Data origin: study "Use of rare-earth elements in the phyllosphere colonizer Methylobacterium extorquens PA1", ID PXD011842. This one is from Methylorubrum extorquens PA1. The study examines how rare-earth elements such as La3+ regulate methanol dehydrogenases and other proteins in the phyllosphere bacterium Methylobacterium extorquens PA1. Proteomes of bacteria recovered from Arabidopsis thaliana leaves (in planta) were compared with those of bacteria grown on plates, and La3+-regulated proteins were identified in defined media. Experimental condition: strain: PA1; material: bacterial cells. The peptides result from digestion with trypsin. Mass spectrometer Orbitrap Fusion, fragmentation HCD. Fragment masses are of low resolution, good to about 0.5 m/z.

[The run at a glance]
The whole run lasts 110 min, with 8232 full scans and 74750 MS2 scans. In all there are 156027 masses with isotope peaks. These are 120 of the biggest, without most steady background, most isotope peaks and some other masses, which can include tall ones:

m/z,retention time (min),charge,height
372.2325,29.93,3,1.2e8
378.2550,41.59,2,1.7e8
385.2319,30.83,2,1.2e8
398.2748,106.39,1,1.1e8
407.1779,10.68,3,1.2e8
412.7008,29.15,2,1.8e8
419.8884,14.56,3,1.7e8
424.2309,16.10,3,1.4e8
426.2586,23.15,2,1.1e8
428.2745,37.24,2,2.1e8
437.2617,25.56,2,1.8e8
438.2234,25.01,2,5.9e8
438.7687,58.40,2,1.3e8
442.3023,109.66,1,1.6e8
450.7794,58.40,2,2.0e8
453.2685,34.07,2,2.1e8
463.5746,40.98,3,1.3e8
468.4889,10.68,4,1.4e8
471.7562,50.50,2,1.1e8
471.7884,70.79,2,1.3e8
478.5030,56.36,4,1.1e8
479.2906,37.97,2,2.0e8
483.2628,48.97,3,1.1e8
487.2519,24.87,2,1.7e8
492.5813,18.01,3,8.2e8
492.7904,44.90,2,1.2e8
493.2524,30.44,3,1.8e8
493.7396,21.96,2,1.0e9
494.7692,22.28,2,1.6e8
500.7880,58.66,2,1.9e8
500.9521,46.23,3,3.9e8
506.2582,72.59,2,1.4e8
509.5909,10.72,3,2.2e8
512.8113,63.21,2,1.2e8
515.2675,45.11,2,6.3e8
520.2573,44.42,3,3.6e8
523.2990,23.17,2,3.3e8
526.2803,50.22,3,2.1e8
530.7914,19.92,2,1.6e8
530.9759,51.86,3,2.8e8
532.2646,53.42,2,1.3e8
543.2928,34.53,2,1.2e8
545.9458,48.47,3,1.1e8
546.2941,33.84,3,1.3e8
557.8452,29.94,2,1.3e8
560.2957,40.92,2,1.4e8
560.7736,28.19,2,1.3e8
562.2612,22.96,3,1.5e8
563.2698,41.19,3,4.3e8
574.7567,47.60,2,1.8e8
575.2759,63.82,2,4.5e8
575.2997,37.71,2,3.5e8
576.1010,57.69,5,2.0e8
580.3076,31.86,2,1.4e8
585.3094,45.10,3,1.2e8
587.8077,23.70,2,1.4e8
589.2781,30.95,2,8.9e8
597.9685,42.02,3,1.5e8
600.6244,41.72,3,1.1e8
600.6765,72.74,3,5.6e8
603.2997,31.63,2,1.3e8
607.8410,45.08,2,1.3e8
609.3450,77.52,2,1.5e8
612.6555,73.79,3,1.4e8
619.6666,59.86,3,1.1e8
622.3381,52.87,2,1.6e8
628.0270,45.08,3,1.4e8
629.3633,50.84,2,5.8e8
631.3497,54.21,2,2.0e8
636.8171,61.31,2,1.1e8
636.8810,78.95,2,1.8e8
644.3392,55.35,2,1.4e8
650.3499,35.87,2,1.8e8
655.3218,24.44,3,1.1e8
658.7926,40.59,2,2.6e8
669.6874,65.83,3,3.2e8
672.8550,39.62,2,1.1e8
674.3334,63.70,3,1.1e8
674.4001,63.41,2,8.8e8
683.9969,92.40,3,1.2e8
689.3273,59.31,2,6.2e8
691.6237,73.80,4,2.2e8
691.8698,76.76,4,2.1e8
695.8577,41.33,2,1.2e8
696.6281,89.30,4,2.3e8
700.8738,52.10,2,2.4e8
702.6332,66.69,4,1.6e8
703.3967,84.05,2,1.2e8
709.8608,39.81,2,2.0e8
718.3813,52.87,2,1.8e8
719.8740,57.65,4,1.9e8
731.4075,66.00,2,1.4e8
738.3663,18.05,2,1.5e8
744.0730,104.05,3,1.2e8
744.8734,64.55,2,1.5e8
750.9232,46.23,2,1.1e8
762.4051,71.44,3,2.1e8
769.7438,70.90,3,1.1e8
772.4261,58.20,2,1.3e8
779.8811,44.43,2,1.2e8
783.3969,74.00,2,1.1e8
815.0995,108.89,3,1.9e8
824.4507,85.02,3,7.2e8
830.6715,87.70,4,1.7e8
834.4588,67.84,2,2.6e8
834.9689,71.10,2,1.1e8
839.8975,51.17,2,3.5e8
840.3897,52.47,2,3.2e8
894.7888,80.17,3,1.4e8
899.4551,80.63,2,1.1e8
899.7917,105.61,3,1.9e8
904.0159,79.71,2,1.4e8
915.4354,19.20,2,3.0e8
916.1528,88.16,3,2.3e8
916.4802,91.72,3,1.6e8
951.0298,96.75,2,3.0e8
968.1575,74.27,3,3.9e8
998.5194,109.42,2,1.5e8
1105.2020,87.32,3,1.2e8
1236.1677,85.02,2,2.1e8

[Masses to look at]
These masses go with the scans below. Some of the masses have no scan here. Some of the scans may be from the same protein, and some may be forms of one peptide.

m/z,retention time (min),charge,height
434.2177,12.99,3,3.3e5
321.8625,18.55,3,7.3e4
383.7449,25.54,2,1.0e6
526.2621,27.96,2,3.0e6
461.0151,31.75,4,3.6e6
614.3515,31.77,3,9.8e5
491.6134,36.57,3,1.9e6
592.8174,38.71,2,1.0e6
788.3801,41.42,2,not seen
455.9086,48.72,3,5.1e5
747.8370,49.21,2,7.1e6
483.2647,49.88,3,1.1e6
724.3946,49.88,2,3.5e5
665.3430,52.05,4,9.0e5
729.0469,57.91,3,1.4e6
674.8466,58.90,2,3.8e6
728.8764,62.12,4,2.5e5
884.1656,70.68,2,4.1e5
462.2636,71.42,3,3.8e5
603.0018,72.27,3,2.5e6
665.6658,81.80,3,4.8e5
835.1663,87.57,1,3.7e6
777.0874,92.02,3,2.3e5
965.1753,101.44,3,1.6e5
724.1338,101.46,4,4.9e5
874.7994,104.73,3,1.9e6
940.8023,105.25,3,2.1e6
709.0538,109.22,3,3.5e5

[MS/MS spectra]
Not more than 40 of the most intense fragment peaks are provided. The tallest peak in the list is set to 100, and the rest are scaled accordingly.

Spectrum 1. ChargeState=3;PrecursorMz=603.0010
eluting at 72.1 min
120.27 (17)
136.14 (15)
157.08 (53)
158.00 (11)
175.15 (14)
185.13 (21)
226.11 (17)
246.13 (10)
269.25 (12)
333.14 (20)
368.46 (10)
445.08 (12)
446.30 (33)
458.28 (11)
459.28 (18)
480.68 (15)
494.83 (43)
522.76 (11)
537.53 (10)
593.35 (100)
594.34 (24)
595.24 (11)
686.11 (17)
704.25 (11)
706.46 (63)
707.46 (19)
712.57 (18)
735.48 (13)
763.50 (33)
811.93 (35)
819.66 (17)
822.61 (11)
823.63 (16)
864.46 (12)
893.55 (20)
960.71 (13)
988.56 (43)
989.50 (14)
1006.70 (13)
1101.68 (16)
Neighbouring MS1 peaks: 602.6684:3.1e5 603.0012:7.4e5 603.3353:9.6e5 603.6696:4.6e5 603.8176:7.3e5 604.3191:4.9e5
Possible peptides:
* SLREGGYPGAILFLSAR (prob. 99%)
Peaks accounted for: y5 (593.35), y6 (706.46), y1-H2O (157.08), b10 (988.56), b10++ (494.83), b7 (763.50), y4 (446.30), y5 M+1 (594.34), y3 (333.14), y6 M+1 (707.46), b9++ (459.28), y7 (819.66), b11 (1101.68), imm. Y (136.14), b10 M+1 (989.50), y1 (175.15), a4 (458.28), y10++ (522.76), y2 (246.13)

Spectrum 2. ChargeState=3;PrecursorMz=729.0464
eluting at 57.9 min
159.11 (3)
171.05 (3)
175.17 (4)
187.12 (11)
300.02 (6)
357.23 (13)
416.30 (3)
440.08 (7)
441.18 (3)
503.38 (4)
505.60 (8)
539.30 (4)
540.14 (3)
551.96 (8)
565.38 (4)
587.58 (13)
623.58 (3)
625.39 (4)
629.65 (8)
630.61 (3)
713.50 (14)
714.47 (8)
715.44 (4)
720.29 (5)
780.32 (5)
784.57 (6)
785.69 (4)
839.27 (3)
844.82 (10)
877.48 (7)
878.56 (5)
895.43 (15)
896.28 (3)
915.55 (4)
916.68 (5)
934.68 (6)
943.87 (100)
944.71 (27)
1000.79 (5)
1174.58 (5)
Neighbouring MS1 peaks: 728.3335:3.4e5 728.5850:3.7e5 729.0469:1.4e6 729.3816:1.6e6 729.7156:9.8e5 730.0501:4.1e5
Possible peptides:
* DAIPTETRYEPQAPLSVAAR (prob. 99%)
Peaks accounted for: y17++ (943.87), y16++ or y9-NH3 (895.43), y7 (713.50), y7++ (357.23), b2 (187.12), y15++ (844.82), y17+++ (629.65), y7 M+1 (714.47), y10++ (505.60), y8 (784.57), y5 (503.38), y1 (175.17), y4 (416.30)

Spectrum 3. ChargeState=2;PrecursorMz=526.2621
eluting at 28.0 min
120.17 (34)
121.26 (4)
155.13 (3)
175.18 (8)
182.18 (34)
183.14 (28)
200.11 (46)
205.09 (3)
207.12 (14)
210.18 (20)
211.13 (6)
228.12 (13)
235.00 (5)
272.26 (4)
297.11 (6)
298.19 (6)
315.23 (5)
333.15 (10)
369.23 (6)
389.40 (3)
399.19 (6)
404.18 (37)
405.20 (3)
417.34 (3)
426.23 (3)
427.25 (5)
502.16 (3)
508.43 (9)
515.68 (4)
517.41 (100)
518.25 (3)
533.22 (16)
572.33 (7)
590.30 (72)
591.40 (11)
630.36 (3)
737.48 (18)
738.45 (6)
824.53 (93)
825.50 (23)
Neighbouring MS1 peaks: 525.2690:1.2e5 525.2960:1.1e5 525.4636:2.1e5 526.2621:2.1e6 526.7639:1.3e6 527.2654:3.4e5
Possible peptides:
* QVSFGEASAR (prob. 99%)
Peaks accounted for: p-H2O++ (517.41), y8 (824.53), y6 (590.30), a2 (200.11), y4 (404.18), imm. F (120.17), y8 M+1 (825.50), b2-H2O (210.18), y7 (737.48), y5 (533.22), b2 (228.12), y6 M+1 (591.40), y3 (333.15), y1 (175.18), y6-H2O (572.33), b3-H2O (297.11), y7++ (369.23), y7 M+1 (738.45), b5-NH3 (502.16), b6-H2O (630.36), y4 M+1 (405.20)

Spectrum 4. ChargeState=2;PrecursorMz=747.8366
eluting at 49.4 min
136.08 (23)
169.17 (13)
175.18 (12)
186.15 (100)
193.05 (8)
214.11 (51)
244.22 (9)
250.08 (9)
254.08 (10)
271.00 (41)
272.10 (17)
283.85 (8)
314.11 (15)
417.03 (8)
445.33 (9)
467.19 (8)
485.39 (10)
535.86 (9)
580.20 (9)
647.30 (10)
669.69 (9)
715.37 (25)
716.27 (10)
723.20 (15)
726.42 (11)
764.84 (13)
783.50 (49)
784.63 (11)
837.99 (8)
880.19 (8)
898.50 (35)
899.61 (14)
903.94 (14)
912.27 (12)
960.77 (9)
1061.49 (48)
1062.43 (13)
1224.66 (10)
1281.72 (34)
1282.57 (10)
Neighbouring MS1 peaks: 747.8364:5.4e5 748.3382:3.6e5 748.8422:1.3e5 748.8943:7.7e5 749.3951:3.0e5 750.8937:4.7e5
Possible peptides:
* NVGYYDGGYYAPR (prob. 99%)
Peaks accounted for: a2 (186.15), b2 (214.11), y7 (783.50), y9 (1061.49), b3 (271.00), y8 (898.50), y11 (1281.72), imm. Y (136.08), y8 M+1 (899.61), y9 M+1 (1062.43), y1 (175.18), y6 (726.42), y7 M+1 (784.63), b3-NH3 (254.08), y10 (1224.66), y11 M+1 (1282.57), b5-NH3 (580.20)

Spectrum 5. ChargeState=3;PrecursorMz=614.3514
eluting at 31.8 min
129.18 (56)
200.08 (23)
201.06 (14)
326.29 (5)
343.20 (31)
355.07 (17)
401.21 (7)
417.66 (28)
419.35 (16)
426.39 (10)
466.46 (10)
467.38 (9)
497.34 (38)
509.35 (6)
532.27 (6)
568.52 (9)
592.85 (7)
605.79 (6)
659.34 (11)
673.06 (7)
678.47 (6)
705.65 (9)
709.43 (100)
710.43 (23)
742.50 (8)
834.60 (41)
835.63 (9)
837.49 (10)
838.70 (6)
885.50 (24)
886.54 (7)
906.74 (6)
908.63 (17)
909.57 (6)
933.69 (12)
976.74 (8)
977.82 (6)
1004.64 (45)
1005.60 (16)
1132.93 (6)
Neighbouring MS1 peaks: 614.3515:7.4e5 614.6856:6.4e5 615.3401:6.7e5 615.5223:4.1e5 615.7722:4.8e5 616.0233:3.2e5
Possible peptides:
* LARPAPVEVAKPDAPGPR (prob. 90%)
Peaks accounted for: y7 (709.43), b10 (1004.64), b8 (834.60), y5 (497.34), b8++ (417.66), y7 M+1 (710.43), y9 (908.63), b10 M+1 (1005.60), y8++ (419.35), b9 (933.69), y8 (837.49), y4 (426.39), b8 M+1 (835.63), b7 (705.65), a10 (976.74), b13++ (673.06), y9 M+1 (909.57), b5 (509.35), b11 (1132.93)

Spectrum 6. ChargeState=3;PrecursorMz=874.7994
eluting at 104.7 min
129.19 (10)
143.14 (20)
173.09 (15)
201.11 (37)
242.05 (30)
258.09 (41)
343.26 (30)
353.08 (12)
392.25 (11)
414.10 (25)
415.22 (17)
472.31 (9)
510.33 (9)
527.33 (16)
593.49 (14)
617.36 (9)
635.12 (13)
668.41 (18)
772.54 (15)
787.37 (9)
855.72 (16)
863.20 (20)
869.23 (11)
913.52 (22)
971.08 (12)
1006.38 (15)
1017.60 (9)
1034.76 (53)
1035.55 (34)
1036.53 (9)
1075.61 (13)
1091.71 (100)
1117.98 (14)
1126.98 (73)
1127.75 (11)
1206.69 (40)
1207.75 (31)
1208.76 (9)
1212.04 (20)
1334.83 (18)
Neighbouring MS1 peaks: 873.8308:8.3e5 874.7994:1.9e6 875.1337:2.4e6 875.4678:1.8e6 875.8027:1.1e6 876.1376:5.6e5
Possible peptides:
* AEGLALGADDYIVKPFVFDELLAR (prob. 90%)
Peaks accounted for: y20++ (1126.98), y18++ (1034.76), b3 (258.09), y10 (1206.69), b2 (201.11), y10 M+1 (1207.75), a4 (343.26), b10 (913.52), y22++ (1212.04), y11 (1334.83), y14++ (855.72), a6 (527.33), y17++ (1006.38), a2 (173.09), b4-H2O (353.08), p-H2O+++ (869.23), y4 (472.31)

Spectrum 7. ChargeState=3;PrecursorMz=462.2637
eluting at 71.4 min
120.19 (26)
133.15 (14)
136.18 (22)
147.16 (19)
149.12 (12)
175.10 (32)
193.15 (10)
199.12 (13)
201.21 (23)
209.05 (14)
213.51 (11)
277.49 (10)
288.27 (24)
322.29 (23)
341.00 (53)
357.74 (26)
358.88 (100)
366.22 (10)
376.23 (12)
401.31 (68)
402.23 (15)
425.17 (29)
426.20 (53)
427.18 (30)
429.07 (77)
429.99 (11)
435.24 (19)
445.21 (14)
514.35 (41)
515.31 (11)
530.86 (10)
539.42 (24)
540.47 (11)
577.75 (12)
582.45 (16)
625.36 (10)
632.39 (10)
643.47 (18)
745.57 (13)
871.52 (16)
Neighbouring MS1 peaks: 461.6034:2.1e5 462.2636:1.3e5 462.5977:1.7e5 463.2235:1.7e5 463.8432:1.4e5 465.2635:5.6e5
Possible peptides:
* IAHLFC[Carbamidomethyl]ELLLR (prob. 99%)
Peaks accounted for: y3 (401.31), y4 (514.35), y1 (175.10), imm. F (120.19), y2 (288.27), y3++ (201.21), b3 or y5++ (322.29), b4 (435.24), y5 (643.47), b5 (582.45), b7 (871.52), y4 M+1 (515.31)

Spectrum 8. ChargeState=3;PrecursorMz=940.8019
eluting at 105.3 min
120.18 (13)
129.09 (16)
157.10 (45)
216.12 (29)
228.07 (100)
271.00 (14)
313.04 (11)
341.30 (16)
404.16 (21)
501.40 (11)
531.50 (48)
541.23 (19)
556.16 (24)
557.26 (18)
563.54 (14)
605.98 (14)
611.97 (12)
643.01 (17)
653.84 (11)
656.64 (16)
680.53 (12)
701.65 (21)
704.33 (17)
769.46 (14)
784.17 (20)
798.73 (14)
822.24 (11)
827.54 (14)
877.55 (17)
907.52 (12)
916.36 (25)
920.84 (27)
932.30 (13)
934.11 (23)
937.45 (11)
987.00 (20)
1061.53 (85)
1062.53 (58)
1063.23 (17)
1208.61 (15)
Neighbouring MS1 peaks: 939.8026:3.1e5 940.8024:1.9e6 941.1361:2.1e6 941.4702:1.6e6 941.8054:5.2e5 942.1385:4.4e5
Possible peptides: unassigned

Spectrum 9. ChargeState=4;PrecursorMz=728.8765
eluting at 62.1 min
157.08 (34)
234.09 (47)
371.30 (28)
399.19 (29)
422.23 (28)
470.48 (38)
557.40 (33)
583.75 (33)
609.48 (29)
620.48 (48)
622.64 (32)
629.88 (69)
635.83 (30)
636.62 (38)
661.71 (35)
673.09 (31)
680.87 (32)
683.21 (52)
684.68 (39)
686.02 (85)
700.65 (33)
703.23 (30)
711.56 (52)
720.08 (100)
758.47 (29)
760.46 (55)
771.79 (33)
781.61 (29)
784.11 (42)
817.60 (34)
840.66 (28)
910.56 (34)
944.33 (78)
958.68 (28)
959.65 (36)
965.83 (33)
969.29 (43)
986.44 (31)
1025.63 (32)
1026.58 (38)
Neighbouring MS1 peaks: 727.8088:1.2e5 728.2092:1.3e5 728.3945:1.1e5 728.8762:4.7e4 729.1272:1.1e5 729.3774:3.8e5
Possible peptides:
* ALWGHAVETAAGKDTPSGHWEIAGVPVR (prob. 90%)
Peaks accounted for: b19++ (944.33), y7 (711.56), b6 (636.62), y4 (470.48), y9 (1026.58), y26+++ (910.56), b9 or y19-H2O++ (965.83), y13++ (703.23), y8 (840.66), y3 or b3 (371.30)

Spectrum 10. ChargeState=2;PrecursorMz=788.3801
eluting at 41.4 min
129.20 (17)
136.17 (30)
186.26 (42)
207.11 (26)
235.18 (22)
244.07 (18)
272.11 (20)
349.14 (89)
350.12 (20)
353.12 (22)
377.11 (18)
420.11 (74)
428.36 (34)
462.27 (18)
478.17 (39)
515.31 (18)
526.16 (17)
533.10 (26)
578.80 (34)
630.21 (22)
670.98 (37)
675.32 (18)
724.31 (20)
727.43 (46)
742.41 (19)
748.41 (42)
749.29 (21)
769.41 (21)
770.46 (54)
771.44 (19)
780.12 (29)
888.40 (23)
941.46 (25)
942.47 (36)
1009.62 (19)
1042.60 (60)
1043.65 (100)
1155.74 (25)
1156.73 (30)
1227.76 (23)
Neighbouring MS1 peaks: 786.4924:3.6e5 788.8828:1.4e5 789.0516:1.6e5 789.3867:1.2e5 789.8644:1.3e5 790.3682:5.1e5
Possible peptides: unknown

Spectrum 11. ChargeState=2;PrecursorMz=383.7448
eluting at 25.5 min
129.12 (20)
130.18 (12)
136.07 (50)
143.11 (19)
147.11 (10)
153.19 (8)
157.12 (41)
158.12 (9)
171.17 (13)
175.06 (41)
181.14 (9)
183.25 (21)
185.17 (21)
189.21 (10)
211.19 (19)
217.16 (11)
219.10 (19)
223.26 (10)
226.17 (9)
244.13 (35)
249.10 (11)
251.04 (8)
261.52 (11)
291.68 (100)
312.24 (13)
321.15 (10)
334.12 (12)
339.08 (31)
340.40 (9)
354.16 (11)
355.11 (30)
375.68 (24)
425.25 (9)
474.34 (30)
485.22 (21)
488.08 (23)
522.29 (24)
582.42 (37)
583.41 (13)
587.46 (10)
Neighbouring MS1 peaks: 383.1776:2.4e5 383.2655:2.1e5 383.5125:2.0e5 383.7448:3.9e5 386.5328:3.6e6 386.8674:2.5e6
Possible peptides:
* LAPLQPK (prob. 70%)
* none of these (prob. 30%)
Peaks accounted for: y5++ (291.68), a2 (157.12), y5 (582.42), y2 (244.13), b2 (185.17), y4 (485.22), y1-H2O (129.12), y5 M+1 (583.41), y3-H2O (354.16), y1 (147.11), y2-H2O (226.17)

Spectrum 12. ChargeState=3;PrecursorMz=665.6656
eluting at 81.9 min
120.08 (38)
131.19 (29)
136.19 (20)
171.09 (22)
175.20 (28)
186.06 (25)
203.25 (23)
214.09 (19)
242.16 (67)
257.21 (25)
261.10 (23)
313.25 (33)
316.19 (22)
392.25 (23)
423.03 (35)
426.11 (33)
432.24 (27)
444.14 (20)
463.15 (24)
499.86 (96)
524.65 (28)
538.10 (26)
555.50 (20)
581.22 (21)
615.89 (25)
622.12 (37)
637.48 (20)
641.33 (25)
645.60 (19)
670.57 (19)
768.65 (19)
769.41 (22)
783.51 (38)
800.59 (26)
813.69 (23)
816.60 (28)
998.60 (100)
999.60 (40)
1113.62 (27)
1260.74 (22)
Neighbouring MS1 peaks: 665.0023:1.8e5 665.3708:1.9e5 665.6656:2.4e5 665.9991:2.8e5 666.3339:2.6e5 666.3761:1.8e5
Possible peptides:
* LQAFC[Carbamidomethyl]DFDPTYLHLVR (prob. 99%)
Peaks accounted for: y8 (998.60), y8++ (499.86), b2 (242.16), y8 M+1 (999.60), y6-NH3 (783.51), imm. F (120.08), y10-H2O++ or y15-H2O+++ (622.12), b3 (313.25), y1 (175.20), y9 (1113.62), y6 (800.59), y2-NH3 (257.21), y10 (1260.74), imm. Y (136.19), y5 (637.48), y12++ (768.65)

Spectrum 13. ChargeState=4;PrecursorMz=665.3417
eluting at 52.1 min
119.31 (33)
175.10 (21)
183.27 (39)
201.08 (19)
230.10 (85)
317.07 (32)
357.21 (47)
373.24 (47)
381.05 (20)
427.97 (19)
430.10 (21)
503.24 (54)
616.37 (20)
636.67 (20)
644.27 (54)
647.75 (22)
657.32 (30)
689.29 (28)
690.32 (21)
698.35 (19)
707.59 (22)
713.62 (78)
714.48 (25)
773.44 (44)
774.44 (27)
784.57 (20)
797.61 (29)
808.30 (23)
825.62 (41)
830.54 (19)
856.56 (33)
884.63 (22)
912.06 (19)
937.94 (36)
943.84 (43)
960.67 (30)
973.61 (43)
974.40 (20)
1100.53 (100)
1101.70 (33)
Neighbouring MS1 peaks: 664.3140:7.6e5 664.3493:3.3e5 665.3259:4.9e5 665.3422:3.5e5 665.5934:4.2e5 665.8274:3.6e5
Compared with scan 2, this peptide measures about 473.22 Da heavier. Recurring here: that scan's y1, y5, y7, y7++, y8 and y17++.
Possible peptides:
* TDTRDAIPTETRYEPQAPLSVAAR (prob. 90%)
Peaks accounted for: b10 (1100.53), y7 (713.62), y5 (503.24), y7++ (357.21), b7 (773.44), y17++ (943.84), b17++ (973.61), b14++ (825.62), b16++ (937.94), b10 M+1 (1101.70), y3 (317.07), b7 M+1 (774.44), y7 M+1 (714.48), y1 (175.10), y6 (616.37), y8 (784.57)

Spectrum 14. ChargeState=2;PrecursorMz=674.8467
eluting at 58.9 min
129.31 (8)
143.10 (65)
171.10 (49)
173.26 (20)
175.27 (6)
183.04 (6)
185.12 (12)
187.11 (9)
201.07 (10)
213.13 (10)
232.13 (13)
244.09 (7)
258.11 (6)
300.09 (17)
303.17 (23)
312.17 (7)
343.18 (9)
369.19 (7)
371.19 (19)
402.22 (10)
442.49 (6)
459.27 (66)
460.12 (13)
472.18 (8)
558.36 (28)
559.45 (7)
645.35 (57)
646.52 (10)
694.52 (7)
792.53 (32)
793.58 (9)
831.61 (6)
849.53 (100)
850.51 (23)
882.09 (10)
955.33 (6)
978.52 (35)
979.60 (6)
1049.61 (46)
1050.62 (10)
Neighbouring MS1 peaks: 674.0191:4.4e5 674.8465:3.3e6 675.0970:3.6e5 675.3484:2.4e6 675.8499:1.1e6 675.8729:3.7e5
Possible peptides:
* GLEAEGFSVGVAGR (prob. 99%)
Peaks accounted for: y9 (849.53), y5 (459.27), a2 (143.10), y7 (645.35), b2 (171.10), y11 (1049.61), y10 (978.52), y8 (792.53), y6 (558.36), y9 M+1 (850.51), y3 (303.17), b4 (371.19), b3 (300.09), y5 M+1 (460.12), y2 (232.13), y4 (402.22), y11 M+1 (1050.62), y8 M+1 (793.58), a4 (343.18), a5 (472.18), y6 M+1 (559.45), y1 (175.27), y10 M+1 (979.60)

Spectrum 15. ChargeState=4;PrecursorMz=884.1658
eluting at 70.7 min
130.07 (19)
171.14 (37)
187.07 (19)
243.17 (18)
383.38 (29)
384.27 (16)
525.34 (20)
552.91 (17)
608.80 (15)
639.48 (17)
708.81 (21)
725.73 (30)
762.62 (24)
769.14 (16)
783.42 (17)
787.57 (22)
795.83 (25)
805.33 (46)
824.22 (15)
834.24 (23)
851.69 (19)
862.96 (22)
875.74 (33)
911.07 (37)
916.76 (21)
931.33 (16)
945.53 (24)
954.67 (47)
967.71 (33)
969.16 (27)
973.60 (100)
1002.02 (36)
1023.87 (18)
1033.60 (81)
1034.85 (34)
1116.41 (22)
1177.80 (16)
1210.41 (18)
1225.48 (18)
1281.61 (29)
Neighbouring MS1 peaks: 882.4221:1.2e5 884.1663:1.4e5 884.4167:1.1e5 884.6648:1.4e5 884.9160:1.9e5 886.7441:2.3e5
Possible peptides: none found

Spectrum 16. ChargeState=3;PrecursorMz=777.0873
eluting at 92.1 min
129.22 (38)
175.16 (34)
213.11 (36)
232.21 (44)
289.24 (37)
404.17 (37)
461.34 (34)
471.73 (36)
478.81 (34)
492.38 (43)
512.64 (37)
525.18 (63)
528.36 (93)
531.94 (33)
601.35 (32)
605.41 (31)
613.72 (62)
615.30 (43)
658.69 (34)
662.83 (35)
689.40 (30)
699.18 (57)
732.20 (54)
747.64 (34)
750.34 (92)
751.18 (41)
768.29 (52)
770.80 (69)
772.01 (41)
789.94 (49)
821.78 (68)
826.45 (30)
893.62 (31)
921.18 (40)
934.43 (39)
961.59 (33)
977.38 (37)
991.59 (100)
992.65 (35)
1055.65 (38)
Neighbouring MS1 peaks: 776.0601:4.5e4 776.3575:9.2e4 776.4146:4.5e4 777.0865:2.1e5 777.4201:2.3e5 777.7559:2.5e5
Possible peptides:
* AGPLHLPNLAALGLGLAC[Carbamidomethyl]EGATGR (prob. 99%)
Peaks accounted for: y10 (991.59), b11++ (528.36), y7 (750.34), b13++ (613.72), y2 (232.21), y7 M+1 (751.18), y9 (934.43), b11 (1055.65), b2 (129.22), y4 (404.17), y10 M+1 (992.65), y5 (461.34), y1 (175.16)

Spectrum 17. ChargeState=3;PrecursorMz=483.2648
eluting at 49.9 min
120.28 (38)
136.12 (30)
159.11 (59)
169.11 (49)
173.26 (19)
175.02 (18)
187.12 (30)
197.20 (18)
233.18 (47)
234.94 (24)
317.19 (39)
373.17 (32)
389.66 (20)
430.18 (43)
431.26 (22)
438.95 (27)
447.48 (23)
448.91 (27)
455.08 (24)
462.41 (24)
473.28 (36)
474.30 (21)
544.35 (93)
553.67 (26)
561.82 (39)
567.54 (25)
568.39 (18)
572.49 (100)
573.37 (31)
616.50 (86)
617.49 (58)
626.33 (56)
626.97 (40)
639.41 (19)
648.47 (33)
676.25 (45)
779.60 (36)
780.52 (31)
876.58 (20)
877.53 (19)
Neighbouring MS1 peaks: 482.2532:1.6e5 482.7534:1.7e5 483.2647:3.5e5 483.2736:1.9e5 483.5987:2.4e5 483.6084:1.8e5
Possible peptides:
* RTGASVPYWLAAR (prob. 99%)
Peaks accounted for: b6 (572.49), y5 (616.50), imm. W (159.11), y4 (430.18), y3 (317.19), y6 (779.60), b5 (473.28), b6 M+1 (573.37), imm. Y (136.12), y7++ (438.95), y10++ (567.54), y7 (876.58), y1 (175.02)

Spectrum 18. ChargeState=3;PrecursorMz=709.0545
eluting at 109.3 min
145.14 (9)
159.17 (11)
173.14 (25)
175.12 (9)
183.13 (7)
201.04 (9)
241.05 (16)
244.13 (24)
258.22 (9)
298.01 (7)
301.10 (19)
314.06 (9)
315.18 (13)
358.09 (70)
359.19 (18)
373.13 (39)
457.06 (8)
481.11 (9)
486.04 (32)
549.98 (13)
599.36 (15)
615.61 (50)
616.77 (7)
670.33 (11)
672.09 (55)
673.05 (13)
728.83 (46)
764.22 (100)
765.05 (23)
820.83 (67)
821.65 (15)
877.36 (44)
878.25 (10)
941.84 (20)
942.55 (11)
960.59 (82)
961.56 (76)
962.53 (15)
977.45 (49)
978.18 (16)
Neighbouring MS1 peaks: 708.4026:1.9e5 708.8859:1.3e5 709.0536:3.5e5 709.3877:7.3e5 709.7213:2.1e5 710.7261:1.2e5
Possible peptides:
* [Carbamyl]-EAELLALLMQEVNRPISR (prob. 90%)
Peaks accounted for: y13++ (764.22), y14++ (820.83), y11++ (672.09), y10++ (615.61), y17++ (977.45), y12++ (728.83), y15++ (877.36), b3 (373.13), y12+++ or y8++ (486.04), b1 (173.14), b2 (244.13), y16++ (941.84), b5 (599.36), y9++ (549.98), b6 (670.33), a1 (145.14), y1 (175.12)

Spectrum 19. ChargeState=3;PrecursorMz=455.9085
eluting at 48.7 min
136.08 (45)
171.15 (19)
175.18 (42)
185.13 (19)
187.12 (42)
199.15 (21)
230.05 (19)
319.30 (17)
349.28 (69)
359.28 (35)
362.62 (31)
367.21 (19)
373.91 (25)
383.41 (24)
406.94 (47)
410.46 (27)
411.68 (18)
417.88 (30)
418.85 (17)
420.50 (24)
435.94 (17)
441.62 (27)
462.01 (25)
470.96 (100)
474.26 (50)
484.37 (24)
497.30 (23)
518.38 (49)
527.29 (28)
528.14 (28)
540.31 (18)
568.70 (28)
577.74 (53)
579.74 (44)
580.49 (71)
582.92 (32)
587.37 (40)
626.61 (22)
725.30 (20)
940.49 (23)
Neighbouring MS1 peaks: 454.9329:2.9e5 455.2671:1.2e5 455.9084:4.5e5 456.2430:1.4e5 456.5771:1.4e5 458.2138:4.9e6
Possible peptides:
* GGPTLTDHLDALR (prob. 99%)
Peaks accounted for: y8++ (470.96), y10++ (577.74), y4 (474.26), y1 (175.18), y5 (587.37), y3 (359.28), y6++ (362.62), y11+++ (417.88), b6 or y9++ (527.29), y8-H2O++ (462.01), y7++ (420.50), y8 (940.49), y11++ (626.61)

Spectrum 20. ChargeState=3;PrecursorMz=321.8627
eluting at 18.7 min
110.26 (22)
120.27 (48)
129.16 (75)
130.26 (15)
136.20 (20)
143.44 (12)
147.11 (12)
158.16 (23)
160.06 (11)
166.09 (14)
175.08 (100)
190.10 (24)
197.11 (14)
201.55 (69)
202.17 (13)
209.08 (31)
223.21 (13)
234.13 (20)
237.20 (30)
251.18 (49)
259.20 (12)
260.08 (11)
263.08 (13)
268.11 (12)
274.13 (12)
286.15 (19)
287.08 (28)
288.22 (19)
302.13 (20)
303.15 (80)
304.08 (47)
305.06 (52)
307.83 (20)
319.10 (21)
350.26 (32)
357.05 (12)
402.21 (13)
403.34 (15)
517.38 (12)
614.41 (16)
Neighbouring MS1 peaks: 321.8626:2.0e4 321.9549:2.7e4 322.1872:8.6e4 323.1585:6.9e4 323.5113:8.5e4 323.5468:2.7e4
Possible peptides:
* LHVPDVKR (prob. 99%)
Peaks accounted for: y1 (175.08), y2 (303.15), b2 (251.18), b3 (350.26), y1-NH3 (158.16), y5++ (307.83), y5 (614.41), y3 (402.21), a2 (223.21), y4 (517.38), y4++ (259.20)

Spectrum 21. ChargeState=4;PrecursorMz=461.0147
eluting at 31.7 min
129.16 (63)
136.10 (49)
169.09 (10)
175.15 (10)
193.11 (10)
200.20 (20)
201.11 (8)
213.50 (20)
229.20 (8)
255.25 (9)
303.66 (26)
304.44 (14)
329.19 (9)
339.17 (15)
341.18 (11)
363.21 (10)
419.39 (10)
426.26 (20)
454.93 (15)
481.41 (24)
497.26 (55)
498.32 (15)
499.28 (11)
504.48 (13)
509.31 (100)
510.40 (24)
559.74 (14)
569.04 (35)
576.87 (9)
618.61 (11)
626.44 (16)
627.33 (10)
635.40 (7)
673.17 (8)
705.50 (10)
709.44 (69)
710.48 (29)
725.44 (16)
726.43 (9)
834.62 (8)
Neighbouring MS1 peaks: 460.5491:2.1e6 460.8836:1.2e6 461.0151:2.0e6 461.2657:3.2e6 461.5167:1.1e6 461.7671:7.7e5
The same neutral mass as scan 5, at another charge and at about the same time. Recurring here: that scan's b5, b7, b13++, y4, y5, y7 and y8++.
Possible peptides:
* LARPAPVEVAKPDAPGPR (prob. 99%)
Peaks accounted for: b5 (509.31), y7 (709.44), y5 (497.26), y11++ (569.04), y7 M+1 (710.48), b6++ or y9+++ (303.66), b5 M+1 (510.40), y4 (426.26), y9++ (454.93), y5 M+1 (498.32), y10++ (504.48), y12++ (618.61), b3 (341.18), y8++ (419.39), y1 (175.15), b7 (705.50), y3 (329.19), b5++ (255.25), y17+++ (576.87), b13++ (673.17)

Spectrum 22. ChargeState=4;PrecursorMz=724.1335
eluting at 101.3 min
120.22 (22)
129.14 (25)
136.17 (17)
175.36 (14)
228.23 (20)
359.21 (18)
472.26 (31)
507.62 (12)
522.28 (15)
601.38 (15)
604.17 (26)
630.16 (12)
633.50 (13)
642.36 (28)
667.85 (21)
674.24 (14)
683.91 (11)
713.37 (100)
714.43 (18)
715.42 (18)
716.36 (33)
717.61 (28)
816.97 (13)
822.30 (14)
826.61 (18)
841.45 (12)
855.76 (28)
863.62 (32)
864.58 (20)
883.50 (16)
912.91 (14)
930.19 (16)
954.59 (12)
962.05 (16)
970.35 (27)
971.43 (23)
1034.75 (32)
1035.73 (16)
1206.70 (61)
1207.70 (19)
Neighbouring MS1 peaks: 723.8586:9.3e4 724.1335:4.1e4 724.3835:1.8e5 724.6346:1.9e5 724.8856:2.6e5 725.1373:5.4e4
Compared with scan 6, this peptide measures about 271.13 Da heavier. Recurring here: that scan's y10, y14++ and y18++.
Possible peptides:
* DRAEGLALGADDYIVKPFVFDELLAR (prob. 99%)
Peaks accounted for: b7 (713.37), y10 (1206.70), y6 (716.36), y7 (863.62), y18++ (1034.75), b4 or y4 (472.26), y14++ (855.76), y12++ (717.61), b6 (642.36), y10++ (604.17), imm. F (120.22), y11++ (667.85), y7 M+1 (864.58), y2-H2O (228.23), y10 M+1 (1207.70), y3 (359.21), b7 M+1 (714.43), b8 (826.61), imm. Y (136.17), b9 (883.50), y5 (601.38), y15++ (912.91), b13++ (674.24), y1 (175.36), b10 (954.59)

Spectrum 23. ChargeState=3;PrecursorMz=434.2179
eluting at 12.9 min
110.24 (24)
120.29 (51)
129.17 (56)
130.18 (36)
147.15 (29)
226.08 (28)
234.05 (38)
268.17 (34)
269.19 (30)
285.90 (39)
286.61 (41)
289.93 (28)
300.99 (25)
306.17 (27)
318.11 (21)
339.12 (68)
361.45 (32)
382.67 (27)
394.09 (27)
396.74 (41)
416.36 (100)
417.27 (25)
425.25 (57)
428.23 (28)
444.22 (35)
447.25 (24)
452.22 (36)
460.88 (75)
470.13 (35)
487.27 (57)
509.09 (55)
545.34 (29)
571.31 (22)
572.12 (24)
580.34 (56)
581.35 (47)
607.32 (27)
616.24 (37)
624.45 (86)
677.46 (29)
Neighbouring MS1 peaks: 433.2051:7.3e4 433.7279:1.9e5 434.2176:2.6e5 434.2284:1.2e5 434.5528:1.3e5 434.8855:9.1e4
Possible peptides: unidentified

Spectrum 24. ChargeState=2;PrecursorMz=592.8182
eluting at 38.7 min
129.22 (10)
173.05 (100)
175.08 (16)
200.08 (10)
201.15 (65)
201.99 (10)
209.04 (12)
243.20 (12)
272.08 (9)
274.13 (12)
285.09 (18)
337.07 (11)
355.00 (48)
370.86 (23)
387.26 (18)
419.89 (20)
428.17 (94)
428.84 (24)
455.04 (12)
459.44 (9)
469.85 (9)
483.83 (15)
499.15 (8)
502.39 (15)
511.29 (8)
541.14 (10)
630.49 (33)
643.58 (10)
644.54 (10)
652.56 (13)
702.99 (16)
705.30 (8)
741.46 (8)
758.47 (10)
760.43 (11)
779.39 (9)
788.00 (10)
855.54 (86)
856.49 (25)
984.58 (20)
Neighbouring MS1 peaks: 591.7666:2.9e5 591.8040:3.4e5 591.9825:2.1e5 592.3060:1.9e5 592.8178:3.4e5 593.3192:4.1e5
Possible peptides:
* SLEPQQDIVR (prob. 99%)
Peaks accounted for: a2 (173.05), y7++ (428.17), y7 (855.54), b2 (201.15), y5 (630.49), y7 M+1 (856.49), y8 (984.58), y3 (387.26), y1 (175.08), y4 (502.39), y2 (274.13), y6 (758.47), y6-NH3 (741.46)

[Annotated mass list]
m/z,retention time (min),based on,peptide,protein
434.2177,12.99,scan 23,unlabelled,-
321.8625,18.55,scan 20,LHVPDVKR,Cyclic nucleotide-binding protein (A0A1S1PAB7)
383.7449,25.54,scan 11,LAPLQPK (uncertain),"Methylenetetrahydrofolate reductase (B7KV73), if the peptide is right"
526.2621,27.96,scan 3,QVSFGEASAR,mxbM
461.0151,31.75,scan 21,LARPAPVEVAKPDAPGPR,DUF983 domain-containing protein (B7KPX3)
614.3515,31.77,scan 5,LARPAPVEVAKPDAPGPR,DUF983 domain-containing protein (B7KPX3)
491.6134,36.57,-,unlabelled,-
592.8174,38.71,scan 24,SLEPQQDIVR,Cyclic nucleotide-binding protein (A0A1S1PAB7)
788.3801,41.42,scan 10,unlabelled,-
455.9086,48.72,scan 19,GGPTLTDHLDALR,Putative enzyme (A0A2N9AQR0)
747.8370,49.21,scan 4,NVGYYDGGYYAPR,Rhodanese domain-containing protein (A0A2N9ASP4)
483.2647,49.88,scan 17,RTGASVPYWLAAR,Methylenetetrahydrofolate reductase (B7KV73)
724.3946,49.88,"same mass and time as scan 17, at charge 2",RTGASVPYWLAAR,Methylenetetrahydrofolate reductase (B7KV73)
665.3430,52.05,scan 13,TDTRDAIPTETRYEPQAPLSVAAR,DUF983 domain-containing protein (B7KPX3)
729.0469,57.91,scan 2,DAIPTETRYEPQAPLSVAAR,DUF983 domain-containing protein (B7KPX3)
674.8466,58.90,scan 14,GLEAEGFSVGVAGR,mxbM
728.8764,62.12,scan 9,ALWGHAVETAAGKDTPSGHWEIAGVPVR,deoB
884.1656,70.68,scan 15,unlabelled,-
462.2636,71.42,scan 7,IAHLFC[Carbamidomethyl]ELLLR,Cyclic nucleotide-binding protein (A0A1S1PAB7)
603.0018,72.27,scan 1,SLREGGYPGAILFLSAR,mxbM
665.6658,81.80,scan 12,LQAFC[Carbamidomethyl]DFDPTYLHLVR,Cyclic nucleotide-binding protein (A0A1S1PAB7)
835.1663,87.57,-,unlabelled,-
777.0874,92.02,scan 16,AGPLHLPNLAALGLGLAC[Carbamidomethyl]EGATGR,deoB
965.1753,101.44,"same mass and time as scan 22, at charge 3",DRAEGLALGADDYIVKPFVFDELLAR,mxbM
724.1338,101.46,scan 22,DRAEGLALGADDYIVKPFVFDELLAR,mxbM
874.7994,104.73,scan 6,AEGLALGADDYIVKPFVFDELLAR,mxbM
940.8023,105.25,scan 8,unlabelled,-
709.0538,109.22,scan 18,[Carbamyl]-EAELLALLMQEVNRPISR,mxbM

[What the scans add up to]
- Scans 1, 3, 6, 14, 18 and 22: 6 peptides of Response regulator (mxbM, Q49121, Methylorubrum extorquens). These scans cover residues 21-34, 67-83, 88-113, 144-153 and 158-175 of its 235 residues.
- Scans 2, 5, 13 and 21: 3 peptides of DUF983 domain-containing protein (Mchl_4592, B7KPX3, Methylorubrum extorquens). These scans cover residues 2-25 and 130-147 of its 147 residues.
- Scans 7, 12, 20 and 24: 4 peptides of Cyclic nucleotide-binding protein (BK022_00750, A0A1S1PAB7, Methylorubrum extorquens). These scans cover residues 40-49, 159-169 and 221-244 of its 259 residues.
- Scans 9 and 16: 2 peptides of Phosphopentomutase (deoB, A9W427, Methylorubrum extorquens). These scans cover residues 50-73 and 86-113 of its 406 residues.